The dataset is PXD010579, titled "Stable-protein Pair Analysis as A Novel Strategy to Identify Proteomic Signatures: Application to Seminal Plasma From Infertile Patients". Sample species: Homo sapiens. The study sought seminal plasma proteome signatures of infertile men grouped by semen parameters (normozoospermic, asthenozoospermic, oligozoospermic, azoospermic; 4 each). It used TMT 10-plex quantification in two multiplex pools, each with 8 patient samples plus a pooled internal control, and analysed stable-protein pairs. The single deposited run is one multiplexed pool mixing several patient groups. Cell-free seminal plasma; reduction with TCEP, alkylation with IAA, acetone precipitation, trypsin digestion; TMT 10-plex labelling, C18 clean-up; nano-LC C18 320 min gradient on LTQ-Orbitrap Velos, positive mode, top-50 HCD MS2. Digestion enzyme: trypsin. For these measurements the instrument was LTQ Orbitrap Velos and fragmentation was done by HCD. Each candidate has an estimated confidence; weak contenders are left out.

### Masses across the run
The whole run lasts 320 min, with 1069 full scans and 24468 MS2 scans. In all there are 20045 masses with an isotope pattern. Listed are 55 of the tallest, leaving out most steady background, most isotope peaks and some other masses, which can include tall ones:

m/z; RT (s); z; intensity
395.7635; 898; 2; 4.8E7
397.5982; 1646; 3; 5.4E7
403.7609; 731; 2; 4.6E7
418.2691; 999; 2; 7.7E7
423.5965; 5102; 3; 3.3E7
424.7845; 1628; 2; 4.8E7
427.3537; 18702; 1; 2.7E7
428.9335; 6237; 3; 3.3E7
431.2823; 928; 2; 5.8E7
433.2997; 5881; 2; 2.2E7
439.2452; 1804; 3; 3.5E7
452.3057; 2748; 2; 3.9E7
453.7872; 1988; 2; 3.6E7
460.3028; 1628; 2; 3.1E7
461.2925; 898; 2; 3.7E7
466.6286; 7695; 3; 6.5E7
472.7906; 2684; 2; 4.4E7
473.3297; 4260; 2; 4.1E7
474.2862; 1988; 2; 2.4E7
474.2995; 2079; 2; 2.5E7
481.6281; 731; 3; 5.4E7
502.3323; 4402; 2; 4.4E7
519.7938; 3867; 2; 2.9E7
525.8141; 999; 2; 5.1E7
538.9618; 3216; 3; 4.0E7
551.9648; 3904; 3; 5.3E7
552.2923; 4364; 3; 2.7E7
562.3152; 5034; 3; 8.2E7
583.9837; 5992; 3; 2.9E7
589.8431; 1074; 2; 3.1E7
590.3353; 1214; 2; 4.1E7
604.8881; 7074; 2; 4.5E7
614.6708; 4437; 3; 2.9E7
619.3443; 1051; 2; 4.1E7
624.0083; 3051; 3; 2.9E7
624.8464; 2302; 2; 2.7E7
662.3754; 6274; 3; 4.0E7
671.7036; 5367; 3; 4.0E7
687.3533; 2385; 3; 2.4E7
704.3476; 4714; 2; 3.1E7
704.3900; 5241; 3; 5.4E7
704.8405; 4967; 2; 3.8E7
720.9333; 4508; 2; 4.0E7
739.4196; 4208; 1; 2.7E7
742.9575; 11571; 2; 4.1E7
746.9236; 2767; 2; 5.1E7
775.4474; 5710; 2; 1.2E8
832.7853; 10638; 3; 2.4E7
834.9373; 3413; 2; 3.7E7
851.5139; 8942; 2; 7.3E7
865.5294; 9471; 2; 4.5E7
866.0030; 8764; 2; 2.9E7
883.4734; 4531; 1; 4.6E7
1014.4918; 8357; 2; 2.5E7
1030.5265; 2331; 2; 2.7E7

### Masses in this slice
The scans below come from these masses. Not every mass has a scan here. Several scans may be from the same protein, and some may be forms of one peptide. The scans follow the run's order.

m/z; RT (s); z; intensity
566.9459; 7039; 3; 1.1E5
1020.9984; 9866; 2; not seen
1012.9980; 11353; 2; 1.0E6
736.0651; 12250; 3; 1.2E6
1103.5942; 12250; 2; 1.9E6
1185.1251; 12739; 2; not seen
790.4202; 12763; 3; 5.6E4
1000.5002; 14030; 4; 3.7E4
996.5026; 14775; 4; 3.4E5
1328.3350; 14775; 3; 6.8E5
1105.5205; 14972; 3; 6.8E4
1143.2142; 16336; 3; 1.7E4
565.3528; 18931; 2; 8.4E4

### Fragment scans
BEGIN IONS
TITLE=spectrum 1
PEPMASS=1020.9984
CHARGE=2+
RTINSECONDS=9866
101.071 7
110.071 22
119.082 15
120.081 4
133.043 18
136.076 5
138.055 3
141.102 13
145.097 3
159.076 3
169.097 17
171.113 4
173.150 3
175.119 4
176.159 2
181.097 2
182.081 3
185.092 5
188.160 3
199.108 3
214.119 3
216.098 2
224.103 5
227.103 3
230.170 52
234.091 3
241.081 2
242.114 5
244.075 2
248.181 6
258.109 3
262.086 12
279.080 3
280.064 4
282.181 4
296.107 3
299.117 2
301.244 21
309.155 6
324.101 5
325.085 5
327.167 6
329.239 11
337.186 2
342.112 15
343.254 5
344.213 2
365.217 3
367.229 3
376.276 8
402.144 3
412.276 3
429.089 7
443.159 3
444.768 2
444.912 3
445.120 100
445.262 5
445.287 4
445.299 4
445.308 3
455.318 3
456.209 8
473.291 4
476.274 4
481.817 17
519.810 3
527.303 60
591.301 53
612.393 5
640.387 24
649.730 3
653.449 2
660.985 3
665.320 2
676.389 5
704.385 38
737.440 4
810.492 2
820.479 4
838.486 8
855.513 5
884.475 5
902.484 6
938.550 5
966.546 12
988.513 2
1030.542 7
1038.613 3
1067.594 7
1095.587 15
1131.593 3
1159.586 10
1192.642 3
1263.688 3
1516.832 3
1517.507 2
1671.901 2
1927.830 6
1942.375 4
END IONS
Peak labels:
y1 +Y: 182.081
y2 +C[Carbamidomethyl]: 342.112
y3 +T: 443.159
b1 +[TMT6plex]-V: 329.239
b2 +M[Oxidation]: 476.274
b3 +D: 591.301
b4 +L: 704.385
b6 +PT: 902.484
b7 +Q: 1030.542
b8 +E: 1159.586
y2-H2O: 324.101
b2-CH4SO: 412.276
b3-CH4SO: 527.303
b4-CH4SO: 640.387
b5-CH4SO: 737.440
b6-CH4SO: 838.486
b6-H2O: 884.475
b7-CH4SO: 966.546
b8-CH4SO: 1095.587
b9-CH4SO: 1192.642
a1: 301.244
a4: 676.389
a8: 1131.593
int. PAL: 282.181
int. PTQ-H2O: 309.155
int. PTQ: 327.167
int. PTQE: 456.209
imm. Q: 101.071
imm. C(cam): 133.043
imm. Y: 136.076
whole tag: 230.170
Best candidate: [TMT6plex]-VM[Oxidation]DLPTQEPALGTTC[Carbamidomethyl]Y
Certainty: 99%
Other contenders: none in contention
Protein: Prostate-specific antigen (KLK3, P07288)

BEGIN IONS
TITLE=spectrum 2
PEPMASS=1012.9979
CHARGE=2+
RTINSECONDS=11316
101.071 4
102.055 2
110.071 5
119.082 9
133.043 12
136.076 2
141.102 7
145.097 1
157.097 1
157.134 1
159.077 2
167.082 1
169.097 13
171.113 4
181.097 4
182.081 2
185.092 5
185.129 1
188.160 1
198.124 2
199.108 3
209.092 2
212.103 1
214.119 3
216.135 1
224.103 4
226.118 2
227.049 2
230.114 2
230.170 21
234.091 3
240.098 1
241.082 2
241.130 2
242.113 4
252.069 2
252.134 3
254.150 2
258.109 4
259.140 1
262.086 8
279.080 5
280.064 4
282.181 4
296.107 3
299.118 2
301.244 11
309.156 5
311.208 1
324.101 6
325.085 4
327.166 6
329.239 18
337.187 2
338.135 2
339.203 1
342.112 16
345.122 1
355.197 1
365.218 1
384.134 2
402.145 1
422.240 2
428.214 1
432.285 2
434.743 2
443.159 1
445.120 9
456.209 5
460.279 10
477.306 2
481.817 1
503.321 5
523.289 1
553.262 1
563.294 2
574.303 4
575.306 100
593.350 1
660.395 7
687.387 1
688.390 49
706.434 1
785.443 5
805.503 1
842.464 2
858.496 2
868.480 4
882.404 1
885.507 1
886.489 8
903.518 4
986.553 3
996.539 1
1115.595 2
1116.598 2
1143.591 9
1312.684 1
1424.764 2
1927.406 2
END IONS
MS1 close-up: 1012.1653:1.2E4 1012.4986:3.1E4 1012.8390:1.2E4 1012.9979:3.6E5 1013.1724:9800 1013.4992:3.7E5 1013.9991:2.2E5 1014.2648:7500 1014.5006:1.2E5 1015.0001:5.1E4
Against scan 1, this peptide measures about 16.00 Da lighter. Shared peaks include scan 1's b1, y1, y2 and y3. Moved by the same mass: that scan's b2 to 460.279, b3 to 575.306, b4 to 688.390, b6 to 886.489, b8 to 1143.591.
Peak labels:
y1 +Y: 182.081
y2 +C[Carbamidomethyl]: 342.112
y3 +T: 443.159
y8: 882.404
b1 +[TMT6plex]-V: 329.239
b2 +M: 460.279
b3 +D: 575.306
b4 +L: 688.390
b5 +P: 785.443
b6 +T: 886.489
b8 +QE: 1143.591
b11 +PAL: 1424.764
y2-H2O: 324.101
b6-H2O: 868.480
b7-H2O: 996.539
a1: 301.244
a2: 432.285
a4: 660.395
a6: 858.496
a8: 1115.595
int. PA-CO: 141.102
int. AL-CO: 157.134
int. GT: 159.077
int. PA: 169.097
int. LG: 171.113
int. PT-H2O: 181.097
int. AL: 185.129
int. PT: 199.108
int. TQ-H2O: 212.103
int. TQ: 230.114
int. TC[Carbamidomethyl]-CO: 234.091
int. QE-H2O: 240.098
int. QE: 258.109
int. TC[Carbamidomethyl]: 262.086
int. PAL: 282.181
int. PTQ-H2O: 309.156
int. PTQ: 327.166
int. PALG: 339.203
int. PTQE: 456.209
int. PTQEP: 553.262
imm. Q: 101.071
imm. E: 102.055
imm. C(cam): 133.043
imm. Y: 136.076
whole tag: 230.170
a8 isotope: 1116.598
Best candidate: [TMT6plex]-VMDLPTQEPALGTTC[Carbamidomethyl]Y
Certainty: 99%
Other contenders: none in contention
Protein: Prostate-specific antigen (KLK3, P07288)

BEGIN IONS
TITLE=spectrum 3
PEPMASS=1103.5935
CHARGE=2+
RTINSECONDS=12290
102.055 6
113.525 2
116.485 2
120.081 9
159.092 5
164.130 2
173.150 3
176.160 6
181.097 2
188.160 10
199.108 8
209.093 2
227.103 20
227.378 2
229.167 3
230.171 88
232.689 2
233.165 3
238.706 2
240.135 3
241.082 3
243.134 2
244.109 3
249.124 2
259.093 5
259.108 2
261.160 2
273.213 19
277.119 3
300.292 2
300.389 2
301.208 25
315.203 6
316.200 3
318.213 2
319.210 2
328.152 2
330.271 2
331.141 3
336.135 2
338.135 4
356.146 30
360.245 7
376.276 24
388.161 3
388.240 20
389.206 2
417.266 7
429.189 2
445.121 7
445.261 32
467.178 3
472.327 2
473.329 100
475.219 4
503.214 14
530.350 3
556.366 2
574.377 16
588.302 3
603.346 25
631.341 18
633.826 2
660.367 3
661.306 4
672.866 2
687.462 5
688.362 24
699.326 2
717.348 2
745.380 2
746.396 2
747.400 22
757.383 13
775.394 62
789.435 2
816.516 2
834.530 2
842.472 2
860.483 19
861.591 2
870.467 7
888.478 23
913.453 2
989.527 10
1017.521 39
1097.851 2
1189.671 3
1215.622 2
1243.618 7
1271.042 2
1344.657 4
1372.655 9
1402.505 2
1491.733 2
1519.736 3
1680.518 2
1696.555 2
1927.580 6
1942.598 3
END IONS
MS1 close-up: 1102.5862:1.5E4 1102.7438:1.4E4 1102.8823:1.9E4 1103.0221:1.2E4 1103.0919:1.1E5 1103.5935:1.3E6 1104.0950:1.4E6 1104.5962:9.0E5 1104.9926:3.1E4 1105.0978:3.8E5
Peak labels:
y1 +K[TMT6plex]: 376.276
y2 +P: 473.329
y3 +T: 574.377
y4 +L: 687.462
y5 +F: 834.530
y8 +PEE: 1189.671
b1 +[TMT6plex]-A: 301.208
b2 +S: 388.240
b3 +G: 445.261
b4 +W: 631.341
b5 +G: 688.362
b6 +S: 775.394
b7 +I: 888.478
b8 +E: 1017.521
b10 +PE: 1243.618
b11 +E: 1372.655
b12 +F: 1519.736
y3-H2O: 556.366
y5-H2O: 816.516
b6-H2O: 757.383
b7-H2O: 870.467
a1: 273.213
a2: 360.245
a3: 417.266
a4: 603.346
a5: 660.367
a6: 747.400
a7: 860.483
a8: 989.527
a10: 1215.622
a11: 1344.657
a12: 1491.733
int. TP-H2O: 181.097
int. TP: 199.108
int. EP-H2O: 209.093
int. EP: 227.103
int. FL-CO: 233.165
int. EE-H2O: 241.082
int. IE: 243.134
int. GW: 244.109
int. EF-CO: 249.124
int. EE: 259.093
int. EF-H2O: 259.108
int. FL: 261.160
int. EF: 277.119
int. SGW: 331.141
int. EPE-H2O: 338.135
int. EPE: 356.146
int. SGWG: 388.161
int. PEEF: 503.214
int. PEEFLT: 717.348
imm. E: 102.055
imm. F: 120.081
imm. W: 159.092
whole tag: 230.171
Best candidate: [TMT6plex]-ASGWGSIEPEEFLTPK[TMT6plex]
Certainty: 99%
Other contenders: none in contention
Protein: Prostate-specific antigen (KLK3, P07288)

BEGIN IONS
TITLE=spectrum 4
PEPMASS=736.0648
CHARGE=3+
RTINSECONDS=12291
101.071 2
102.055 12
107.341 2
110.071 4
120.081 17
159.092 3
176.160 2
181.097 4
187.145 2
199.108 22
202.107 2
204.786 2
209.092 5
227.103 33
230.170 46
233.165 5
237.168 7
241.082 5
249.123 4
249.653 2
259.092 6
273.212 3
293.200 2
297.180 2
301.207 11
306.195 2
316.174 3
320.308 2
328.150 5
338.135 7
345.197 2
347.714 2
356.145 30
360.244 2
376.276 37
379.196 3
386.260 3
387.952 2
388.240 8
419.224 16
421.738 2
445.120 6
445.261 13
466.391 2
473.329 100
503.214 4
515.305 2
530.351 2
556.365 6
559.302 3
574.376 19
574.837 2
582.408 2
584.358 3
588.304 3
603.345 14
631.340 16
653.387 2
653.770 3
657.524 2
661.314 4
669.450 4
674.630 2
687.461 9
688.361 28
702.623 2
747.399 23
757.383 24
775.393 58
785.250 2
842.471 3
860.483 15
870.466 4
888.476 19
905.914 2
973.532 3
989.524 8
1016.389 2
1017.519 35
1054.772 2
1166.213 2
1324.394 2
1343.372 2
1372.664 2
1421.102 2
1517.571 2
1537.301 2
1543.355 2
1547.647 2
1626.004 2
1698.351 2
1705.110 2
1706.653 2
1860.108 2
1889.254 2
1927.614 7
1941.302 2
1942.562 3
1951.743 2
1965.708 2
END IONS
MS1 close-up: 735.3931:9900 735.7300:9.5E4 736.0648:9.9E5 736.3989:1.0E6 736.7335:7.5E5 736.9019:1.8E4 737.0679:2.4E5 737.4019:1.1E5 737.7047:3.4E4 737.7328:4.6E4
Same neutral mass as scan 3, at another charge and at about the same time. The peaks in common include that scan's b6, b7, b8, b11, y1, y2, y3 and y4.
Peak labels:
y1 +K[TMT6plex]: 376.276
y2 +P: 473.329
y2^2+: 237.168
y3 +T: 574.376
y4 +L: 687.461
b1 +[TMT6plex]-A: 301.207
b2 +S: 388.240
b3 +G: 445.261
b4 +W: 631.340
b5 +G: 688.361
b6 +S: 775.393
b7 +I: 888.476
b8 +E: 1017.519
b11 +PEE: 1372.664
y3-H2O: 556.365
y4-H2O: 669.450
b6-H2O: 757.383
b7-H2O: 870.466
a1: 273.212
a2: 360.244
a4: 603.345
a6: 747.399
a7: 860.483
a8: 989.524
int. TP-H2O: 181.097
int. TP: 199.108
int. EP-H2O: 209.092
int. EP: 227.103
int. EE-H2O: 241.082
int. EE: 259.092
int. EPE-H2O: 338.135
int. EPE: 356.145
int. PEEF: 503.214
imm. E: 102.055
imm. F: 120.081
imm. W: 159.092
whole tag: 230.170
Best candidate: [TMT6plex]-ASGWGSIEPEEFLTPK[TMT6plex]
Certainty: 99%
Other contenders: none in contention
Protein: Prostate-specific antigen (KLK3, P07288)

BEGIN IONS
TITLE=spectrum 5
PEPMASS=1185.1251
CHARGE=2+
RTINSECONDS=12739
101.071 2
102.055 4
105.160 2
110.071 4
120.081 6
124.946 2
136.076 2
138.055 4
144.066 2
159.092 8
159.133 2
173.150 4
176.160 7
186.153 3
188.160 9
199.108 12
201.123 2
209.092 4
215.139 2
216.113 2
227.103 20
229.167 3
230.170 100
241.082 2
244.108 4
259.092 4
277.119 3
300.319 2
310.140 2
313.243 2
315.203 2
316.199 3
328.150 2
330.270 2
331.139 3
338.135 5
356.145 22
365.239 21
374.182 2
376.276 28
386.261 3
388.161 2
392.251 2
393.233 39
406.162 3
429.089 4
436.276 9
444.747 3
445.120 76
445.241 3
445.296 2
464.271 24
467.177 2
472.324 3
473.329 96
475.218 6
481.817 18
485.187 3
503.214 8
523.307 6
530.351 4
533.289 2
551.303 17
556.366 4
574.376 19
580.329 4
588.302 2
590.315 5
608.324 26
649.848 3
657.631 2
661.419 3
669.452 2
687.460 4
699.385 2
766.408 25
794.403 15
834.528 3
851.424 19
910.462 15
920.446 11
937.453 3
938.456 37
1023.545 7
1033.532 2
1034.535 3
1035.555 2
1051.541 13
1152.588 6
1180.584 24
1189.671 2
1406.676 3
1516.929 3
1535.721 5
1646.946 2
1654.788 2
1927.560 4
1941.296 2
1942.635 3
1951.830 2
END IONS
Against scan 4, the neutral mass is about 163.06 Da heavier. Recurring here: that scan's y1, y2, y3 and y4. Shifted by that mass: scan 4's b1 to 464.271 (b2 here), b2 to 551.303 (b3 here), b3 to 608.324 (b4 here), b4 to 794.403 (b5 here), b5 to 851.424 (b6 here).
Peak labels:
y1 +K[TMT6plex]: 376.276
y2 +P: 473.329
y3 +T: 574.376
y4 +L: 687.460
y5 +F: 834.528
y8 +PEE: 1189.671
b1 +[TMT6plex]-Y: 393.233
b2 +A: 464.271
b3 +S: 551.303
b4 +G: 608.324
b5 +W: 794.403
b6 +G: 851.424
b7 +S: 938.456
b8 +I: 1051.541
b9 +E: 1180.584
b11 +PE: 1406.676
b12 +E: 1535.721
y3-H2O: 556.366
y4-H2O: 669.452
b3-H2O: 533.289
b4-H2O: 590.315
b7-H2O: 920.446
b8-H2O: 1033.532
a1: 365.239
a2: 436.276
a3: 523.307
a4: 580.329
a5: 766.408
a7: 910.462
a8: 1023.545
a9: 1152.588
int. TP: 199.108
int. SI: 201.123
int. EP-H2O: 209.092
int. LT: 215.139
int. GW-CO: 216.113
int. EP: 227.103
int. EE-H2O: 241.082
int. GW: 244.108
int. EE: 259.092
int. EF: 277.119
int. SGW: 331.139
int. EPE-H2O: 338.135
int. EPE: 356.145
int. SGWG: 388.161
int. EEF: 406.162
int. EPEE: 485.187
int. PEEF: 503.214
imm. E: 102.055
imm. F: 120.081
imm. Y: 136.076
imm. W: 159.092
whole tag: 230.170
Best candidate: [TMT6plex]-YASGWGSIEPEEFLTPK[TMT6plex]
Certainty: 99%
Other contenders: none in contention
Protein: Prostate-specific antigen (KLK3, P07288)

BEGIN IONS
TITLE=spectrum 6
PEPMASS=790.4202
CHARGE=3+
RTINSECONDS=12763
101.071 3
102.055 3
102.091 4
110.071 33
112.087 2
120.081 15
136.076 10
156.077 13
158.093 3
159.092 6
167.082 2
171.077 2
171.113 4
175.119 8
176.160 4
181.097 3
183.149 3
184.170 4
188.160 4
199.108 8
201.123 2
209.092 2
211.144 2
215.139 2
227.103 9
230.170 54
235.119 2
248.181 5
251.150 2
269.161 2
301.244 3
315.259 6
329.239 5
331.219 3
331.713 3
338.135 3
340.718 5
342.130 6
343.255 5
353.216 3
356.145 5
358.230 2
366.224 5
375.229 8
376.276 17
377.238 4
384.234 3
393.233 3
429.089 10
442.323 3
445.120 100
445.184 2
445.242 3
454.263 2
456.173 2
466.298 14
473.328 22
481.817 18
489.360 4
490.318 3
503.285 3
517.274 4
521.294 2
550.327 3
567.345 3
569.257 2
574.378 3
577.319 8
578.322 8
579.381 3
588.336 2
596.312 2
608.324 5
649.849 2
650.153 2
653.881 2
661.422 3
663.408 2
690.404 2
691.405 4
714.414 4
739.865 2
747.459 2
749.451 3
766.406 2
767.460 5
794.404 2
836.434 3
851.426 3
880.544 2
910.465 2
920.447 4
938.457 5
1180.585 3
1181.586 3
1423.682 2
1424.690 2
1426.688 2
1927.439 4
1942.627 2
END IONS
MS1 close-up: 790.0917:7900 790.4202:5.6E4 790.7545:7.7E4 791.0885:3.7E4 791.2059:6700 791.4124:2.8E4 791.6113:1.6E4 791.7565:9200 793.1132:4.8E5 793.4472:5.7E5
The same neutral mass as scan 5, in a different charge state and at about the same time. Recurring here: scan 5's b4, b5, b6, b7, b9, y1, y2 and y3.
Peak labels:
y1 +K[TMT6plex]: 376.276
y2 +P: 473.328
y3 +T: 574.378
b1 +[TMT6plex]-Y: 393.233
b4 +ASG: 608.324
b5 +W: 794.404
b6 +G: 851.426
b7 +S: 938.457
b9 +IE: 1180.585
b7-H2O: 920.447
a5: 766.406
a7: 910.465
imm. E: 102.055
imm. F: 120.081
imm. Y: 136.076
imm. W: 159.092
whole tag: 230.170
b9 isotope: 1181.586
Best candidate: [TMT6plex]-YASGWGSIEPEEFLTPK[TMT6plex]
Certainty: 95%
Other contenders: none in contention
Protein: Prostate-specific antigen (KLK3, P07288)

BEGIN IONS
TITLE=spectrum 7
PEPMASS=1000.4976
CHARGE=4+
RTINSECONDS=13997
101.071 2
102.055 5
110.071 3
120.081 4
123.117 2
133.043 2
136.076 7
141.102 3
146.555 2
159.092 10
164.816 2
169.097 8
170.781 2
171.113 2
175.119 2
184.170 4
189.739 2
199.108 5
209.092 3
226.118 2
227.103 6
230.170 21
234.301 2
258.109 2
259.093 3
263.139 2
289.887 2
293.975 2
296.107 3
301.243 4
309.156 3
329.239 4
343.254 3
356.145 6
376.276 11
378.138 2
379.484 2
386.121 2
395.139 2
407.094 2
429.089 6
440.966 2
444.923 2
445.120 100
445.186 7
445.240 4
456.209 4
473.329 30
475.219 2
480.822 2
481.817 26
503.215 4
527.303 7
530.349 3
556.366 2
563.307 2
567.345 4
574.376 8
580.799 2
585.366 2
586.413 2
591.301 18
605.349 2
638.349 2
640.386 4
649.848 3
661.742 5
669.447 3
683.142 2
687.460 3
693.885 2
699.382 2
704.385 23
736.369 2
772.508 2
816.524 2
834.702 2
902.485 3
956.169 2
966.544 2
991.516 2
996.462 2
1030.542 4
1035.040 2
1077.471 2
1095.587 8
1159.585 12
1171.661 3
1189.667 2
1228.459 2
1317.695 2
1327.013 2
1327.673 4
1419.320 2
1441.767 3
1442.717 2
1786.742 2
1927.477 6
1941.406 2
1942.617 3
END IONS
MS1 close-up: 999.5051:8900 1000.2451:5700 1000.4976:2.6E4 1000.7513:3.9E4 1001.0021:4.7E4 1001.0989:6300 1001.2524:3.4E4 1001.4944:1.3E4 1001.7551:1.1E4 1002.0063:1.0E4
Relative to scan 1, this peptide measures about 1957.98 Da heavier. The peaks in common include that scan's b1, b3, b4, b6, b7 and b8.
Peak labels:
y1 +K[TMT6plex]: 376.276
y2 +P: 473.329
y3 +T: 574.376
y4 +L: 687.460
y8: 1189.667
b1 +[TMT6plex]-V: 329.239
b3 +M[Oxidation]D: 591.301
b4 +L: 704.385
b6 +PT: 902.485
b7 +Q: 1030.542
b8 +E: 1159.585
b10 +PA: 1327.673
y3-H2O: 556.366
y4-H2O: 669.447
y5-H2O: 816.524
y8-H2O: 1171.661
b3-CH4SO: 527.303
b4-CH4SO: 640.386
b7-CH4SO: 966.544
b8-CH4SO: 1095.587
a1: 301.243
a3: 563.307
int. EPE: 356.145
int. C[Carbamidomethyl]YA: 395.139
int. PTQE: 456.209
int. PEEF: 503.215
imm. Q: 101.071
imm. E: 102.055
imm. F: 120.081
imm. C(cam): 133.043
imm. Y: 136.076
imm. W: 159.092
whole tag: 230.170
Best candidate: [TMT6plex]-VM[Oxidation]DLPTQEPALGTTC[Carbamidomethyl]YASGWGSIEPEEFLTPK[TMT6plex]
Certainty: 90%
Other contenders: none in contention
Protein: Prostate-specific antigen (KLK3, P07288)

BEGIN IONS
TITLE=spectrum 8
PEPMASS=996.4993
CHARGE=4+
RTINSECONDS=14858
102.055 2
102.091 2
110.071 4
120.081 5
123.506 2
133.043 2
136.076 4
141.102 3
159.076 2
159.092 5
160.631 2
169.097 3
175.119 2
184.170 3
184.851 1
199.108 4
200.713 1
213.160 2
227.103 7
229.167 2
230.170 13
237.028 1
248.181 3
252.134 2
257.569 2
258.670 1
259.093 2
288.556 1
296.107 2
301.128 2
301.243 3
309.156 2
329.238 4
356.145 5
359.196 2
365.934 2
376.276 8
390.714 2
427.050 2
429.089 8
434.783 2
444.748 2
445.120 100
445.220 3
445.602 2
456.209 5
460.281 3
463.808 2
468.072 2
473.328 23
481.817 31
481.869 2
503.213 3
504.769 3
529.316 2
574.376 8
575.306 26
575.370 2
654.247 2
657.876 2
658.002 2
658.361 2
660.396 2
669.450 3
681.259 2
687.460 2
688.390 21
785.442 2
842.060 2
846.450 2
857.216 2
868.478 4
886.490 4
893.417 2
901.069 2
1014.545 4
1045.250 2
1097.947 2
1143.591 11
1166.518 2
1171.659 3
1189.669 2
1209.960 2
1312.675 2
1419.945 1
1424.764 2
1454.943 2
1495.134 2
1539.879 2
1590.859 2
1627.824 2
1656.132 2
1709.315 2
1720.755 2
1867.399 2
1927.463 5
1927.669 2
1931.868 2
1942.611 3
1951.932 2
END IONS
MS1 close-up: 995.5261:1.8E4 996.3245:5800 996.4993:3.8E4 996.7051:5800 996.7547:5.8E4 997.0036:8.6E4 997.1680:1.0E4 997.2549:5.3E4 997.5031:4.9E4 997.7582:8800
Compared with scan 7, the neutral mass is about 15.99 Da lighter. Recurring here: that scan's b1, y1, y2, y3, y4 and y8. Moved by the same mass: scan 7's b3 to 575.306, b4 to 688.390, b6 to 886.490, b7 to 1014.545, b8 to 1143.591.
Peak labels:
y1 +K[TMT6plex]: 376.276
y2 +P: 473.328
y3 +T: 574.376
y4 +L: 687.460
y8: 1189.669
b1 +[TMT6plex]-V: 329.238
b2 +M: 460.281
b3 +D: 575.306
b4 +L: 688.390
b5 +P: 785.442
b6 +T: 886.490
b7 +Q: 1014.545
b8 +E: 1143.591
b11 +PAL: 1424.764
y4-H2O: 669.450
y8-H2O: 1171.659
b6-H2O: 868.478
a1: 301.243
a4: 660.396
int. GWG: 301.128
int. EPE: 356.145
int. PTQE: 456.209
int. PEEF: 503.213
imm. E: 102.055
imm. F: 120.081
imm. C(cam): 133.043
imm. Y: 136.076
imm. W: 159.092
whole tag: 230.170
Best candidate: [TMT6plex]-VMDLPTQEPALGTTC[Carbamidomethyl]YASGWGSIEPEEFLTPK[TMT6plex]
Certainty: 90%
Other contenders: none in contention
Protein: Prostate-specific antigen (KLK3, P07288)

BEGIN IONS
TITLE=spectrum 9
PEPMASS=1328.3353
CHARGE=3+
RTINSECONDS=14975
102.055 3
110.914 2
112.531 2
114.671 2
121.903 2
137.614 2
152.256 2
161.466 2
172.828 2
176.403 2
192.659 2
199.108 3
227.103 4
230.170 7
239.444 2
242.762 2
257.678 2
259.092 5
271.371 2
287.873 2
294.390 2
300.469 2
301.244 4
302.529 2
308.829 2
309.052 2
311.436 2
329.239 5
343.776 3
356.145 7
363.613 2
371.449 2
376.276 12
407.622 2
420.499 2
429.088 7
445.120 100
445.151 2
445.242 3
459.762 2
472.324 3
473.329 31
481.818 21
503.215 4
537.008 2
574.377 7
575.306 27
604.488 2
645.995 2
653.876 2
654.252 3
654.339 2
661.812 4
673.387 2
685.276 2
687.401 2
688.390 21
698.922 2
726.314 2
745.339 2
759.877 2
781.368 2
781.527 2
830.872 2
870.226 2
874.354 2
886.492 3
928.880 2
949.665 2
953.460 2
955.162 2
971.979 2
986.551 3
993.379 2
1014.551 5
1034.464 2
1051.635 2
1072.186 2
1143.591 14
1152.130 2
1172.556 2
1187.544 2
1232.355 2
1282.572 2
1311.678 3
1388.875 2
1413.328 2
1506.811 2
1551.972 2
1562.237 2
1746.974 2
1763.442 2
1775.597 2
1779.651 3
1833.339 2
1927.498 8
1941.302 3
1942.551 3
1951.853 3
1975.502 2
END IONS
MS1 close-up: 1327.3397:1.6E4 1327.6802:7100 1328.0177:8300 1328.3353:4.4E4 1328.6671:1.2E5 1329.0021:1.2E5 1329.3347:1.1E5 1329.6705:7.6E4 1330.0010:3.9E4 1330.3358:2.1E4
The same neutral mass as scan 8, in a different charge state, but 2 min later. Recurring here: that scan's b3, b4, b6, b7, b8, y1, y2 and y3.
Peak labels:
y1 +K[TMT6plex]: 376.276
y2 +P: 473.329
y3 +T: 574.377
b1 +[TMT6plex]-V: 329.239
b3 +MD: 575.306
b4 +L: 688.390
b6 +PT: 886.492
b7 +Q: 1014.551
b8 +E: 1143.591
b10 +PA: 1311.678
a1: 301.244
a7: 986.551
int. EPE: 356.145
int. PEEF: 503.215
imm. E: 102.055
whole tag: 230.170
Best candidate: [TMT6plex]-VMDLPTQEPALGTTC[Carbamidomethyl]YASGWGSIEPEEFLTPK[TMT6plex]
Certainty: 90%
Other contenders: none in contention
Protein: Prostate-specific antigen (KLK3, P07288)

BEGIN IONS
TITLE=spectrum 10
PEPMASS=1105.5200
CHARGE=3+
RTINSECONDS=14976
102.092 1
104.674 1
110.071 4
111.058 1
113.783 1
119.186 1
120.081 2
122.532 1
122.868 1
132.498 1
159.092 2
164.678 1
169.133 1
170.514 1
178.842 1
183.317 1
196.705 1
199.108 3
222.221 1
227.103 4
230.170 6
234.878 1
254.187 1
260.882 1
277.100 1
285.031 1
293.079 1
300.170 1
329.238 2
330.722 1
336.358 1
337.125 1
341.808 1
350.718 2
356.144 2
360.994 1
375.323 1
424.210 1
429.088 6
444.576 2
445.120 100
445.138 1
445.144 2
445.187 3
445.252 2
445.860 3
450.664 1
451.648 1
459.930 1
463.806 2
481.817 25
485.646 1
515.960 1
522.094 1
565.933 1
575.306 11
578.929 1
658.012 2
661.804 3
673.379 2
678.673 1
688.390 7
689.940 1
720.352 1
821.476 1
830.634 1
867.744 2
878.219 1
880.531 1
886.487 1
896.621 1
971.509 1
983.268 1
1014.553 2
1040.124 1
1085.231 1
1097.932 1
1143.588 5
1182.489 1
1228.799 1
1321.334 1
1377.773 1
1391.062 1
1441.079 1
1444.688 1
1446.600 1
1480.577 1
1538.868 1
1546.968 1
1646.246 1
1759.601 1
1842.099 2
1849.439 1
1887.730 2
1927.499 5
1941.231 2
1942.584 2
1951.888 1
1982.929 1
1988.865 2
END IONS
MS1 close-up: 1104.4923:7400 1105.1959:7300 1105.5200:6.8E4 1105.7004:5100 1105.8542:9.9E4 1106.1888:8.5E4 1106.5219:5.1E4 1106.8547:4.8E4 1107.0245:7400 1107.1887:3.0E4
Relative to scan 8, this peptide measures about 668.43 Da lighter. Recurring here: that scan's b1, b3, b4, b6, b7 and b8.
Peak labels:
b1 +[TMT6plex]-V: 329.238
b3 +MD: 575.306
b4 +L: 688.390
b6 +PT: 886.487
b7 +Q: 1014.553
b8 +E: 1143.588
imm. F: 120.081
imm. W: 159.092
whole tag: 230.170
Best candidate: [TMT6plex]-VMDLPTQEPALGTTC[Carbamidomethyl]YASGWGSIEPEEF
Certainty: 60%
Other contenders: none in contention
Protein: Prostate-specific antigen (KLK3, P07288), if the peptide is right

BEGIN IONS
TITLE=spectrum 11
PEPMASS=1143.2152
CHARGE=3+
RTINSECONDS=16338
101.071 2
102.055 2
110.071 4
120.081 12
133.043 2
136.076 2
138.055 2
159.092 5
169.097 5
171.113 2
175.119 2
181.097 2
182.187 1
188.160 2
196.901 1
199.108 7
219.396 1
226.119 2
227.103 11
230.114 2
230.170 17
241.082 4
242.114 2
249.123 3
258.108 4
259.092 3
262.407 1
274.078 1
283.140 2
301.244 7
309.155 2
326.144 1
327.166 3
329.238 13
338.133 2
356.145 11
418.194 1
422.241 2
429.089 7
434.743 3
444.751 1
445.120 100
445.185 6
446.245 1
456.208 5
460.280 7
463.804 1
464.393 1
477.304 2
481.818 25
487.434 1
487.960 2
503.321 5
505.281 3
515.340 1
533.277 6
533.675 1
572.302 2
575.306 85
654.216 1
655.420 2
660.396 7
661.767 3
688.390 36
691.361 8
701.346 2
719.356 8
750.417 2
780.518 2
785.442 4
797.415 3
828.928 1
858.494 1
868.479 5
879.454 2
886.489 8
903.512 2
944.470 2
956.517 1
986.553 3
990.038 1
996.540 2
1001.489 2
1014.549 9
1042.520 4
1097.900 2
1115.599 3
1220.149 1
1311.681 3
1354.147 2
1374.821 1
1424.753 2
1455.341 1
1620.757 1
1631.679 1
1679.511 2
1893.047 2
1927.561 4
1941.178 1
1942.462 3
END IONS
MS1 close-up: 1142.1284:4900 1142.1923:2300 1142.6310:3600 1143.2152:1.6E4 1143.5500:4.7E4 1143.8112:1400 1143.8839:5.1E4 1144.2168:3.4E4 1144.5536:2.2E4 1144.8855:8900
Relative to scan 8, this peptide measures about 555.34 Da lighter. Shared peaks include scan 8's b1, b2, b3, b4, b5, b6, b7 and b11.
Peak labels:
b1 +[TMT6plex]-V: 329.238
b2 +M: 460.280
b3 +D: 575.306
b4 +L: 688.390
b5 +P: 785.442
b6 +T: 886.489
b7 +Q: 1014.549
b10 +EPA: 1311.681
b11 +L: 1424.753
b6-H2O: 868.479
b7-H2O: 996.540
a1: 301.244
a4: 660.396
a6: 858.494
a7: 986.553
int. PTQ-H2O: 309.155
int. PTQ: 327.166
int. EPE-H2O: 338.133
int. EPE: 356.145
int. PTQE: 456.208
imm. Q: 101.071
imm. E: 102.055
imm. F: 120.081
imm. C(cam): 133.043
imm. Y: 136.076
imm. W: 159.092
whole tag: 230.170
Best candidate: [TMT6plex]-VMDLPTQEPALGTTC[Carbamidomethyl]YASGWGSIEPEEFL
Certainty: 90%
Other contenders: none in contention
Protein: Prostate-specific antigen (KLK3, P07288)

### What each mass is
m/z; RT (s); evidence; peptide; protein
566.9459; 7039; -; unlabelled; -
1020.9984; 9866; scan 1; [TMT6plex]-VM[Oxidation]DLPTQEPALGTTC[Carbamidomethyl]Y; KLK3
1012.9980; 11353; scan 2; [TMT6plex]-VMDLPTQEPALGTTC[Carbamidomethyl]Y; KLK3
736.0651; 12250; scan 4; [TMT6plex]-ASGWGSIEPEEFLTPK[TMT6plex]; KLK3
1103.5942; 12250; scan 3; [TMT6plex]-ASGWGSIEPEEFLTPK[TMT6plex]; KLK3
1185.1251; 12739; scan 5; [TMT6plex]-YASGWGSIEPEEFLTPK[TMT6plex]; KLK3
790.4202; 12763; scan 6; [TMT6plex]-YASGWGSIEPEEFLTPK[TMT6plex]; KLK3
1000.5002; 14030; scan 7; [TMT6plex]-VM[Oxidation]DLPTQEPALGTTC[Carbamidomethyl]YASGWGSIEPEEFLTPK[TMT6plex]; KLK3
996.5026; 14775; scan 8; [TMT6plex]-VMDLPTQEPALGTTC[Carbamidomethyl]YASGWGSIEPEEFLTPK[TMT6plex]; KLK3
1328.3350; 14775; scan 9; [TMT6plex]-VMDLPTQEPALGTTC[Carbamidomethyl]YASGWGSIEPEEFLTPK[TMT6plex]; KLK3
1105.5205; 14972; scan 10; [TMT6plex]-VMDLPTQEPALGTTC[Carbamidomethyl]YASGWGSIEPEEF (uncertain); KLK3, if the peptide is right
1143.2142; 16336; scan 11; [TMT6plex]-VMDLPTQEPALGTTC[Carbamidomethyl]YASGWGSIEPEEFL; KLK3
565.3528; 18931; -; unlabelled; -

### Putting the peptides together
- Scans 1, 2, 3, 4, 5, 6, 7, 8, 9 and 11: 5 peptides of Prostate-specific antigen (KLK3, P07288). These scans cover residues 138-169 of its 261 residues. Scan 10 may belong here too.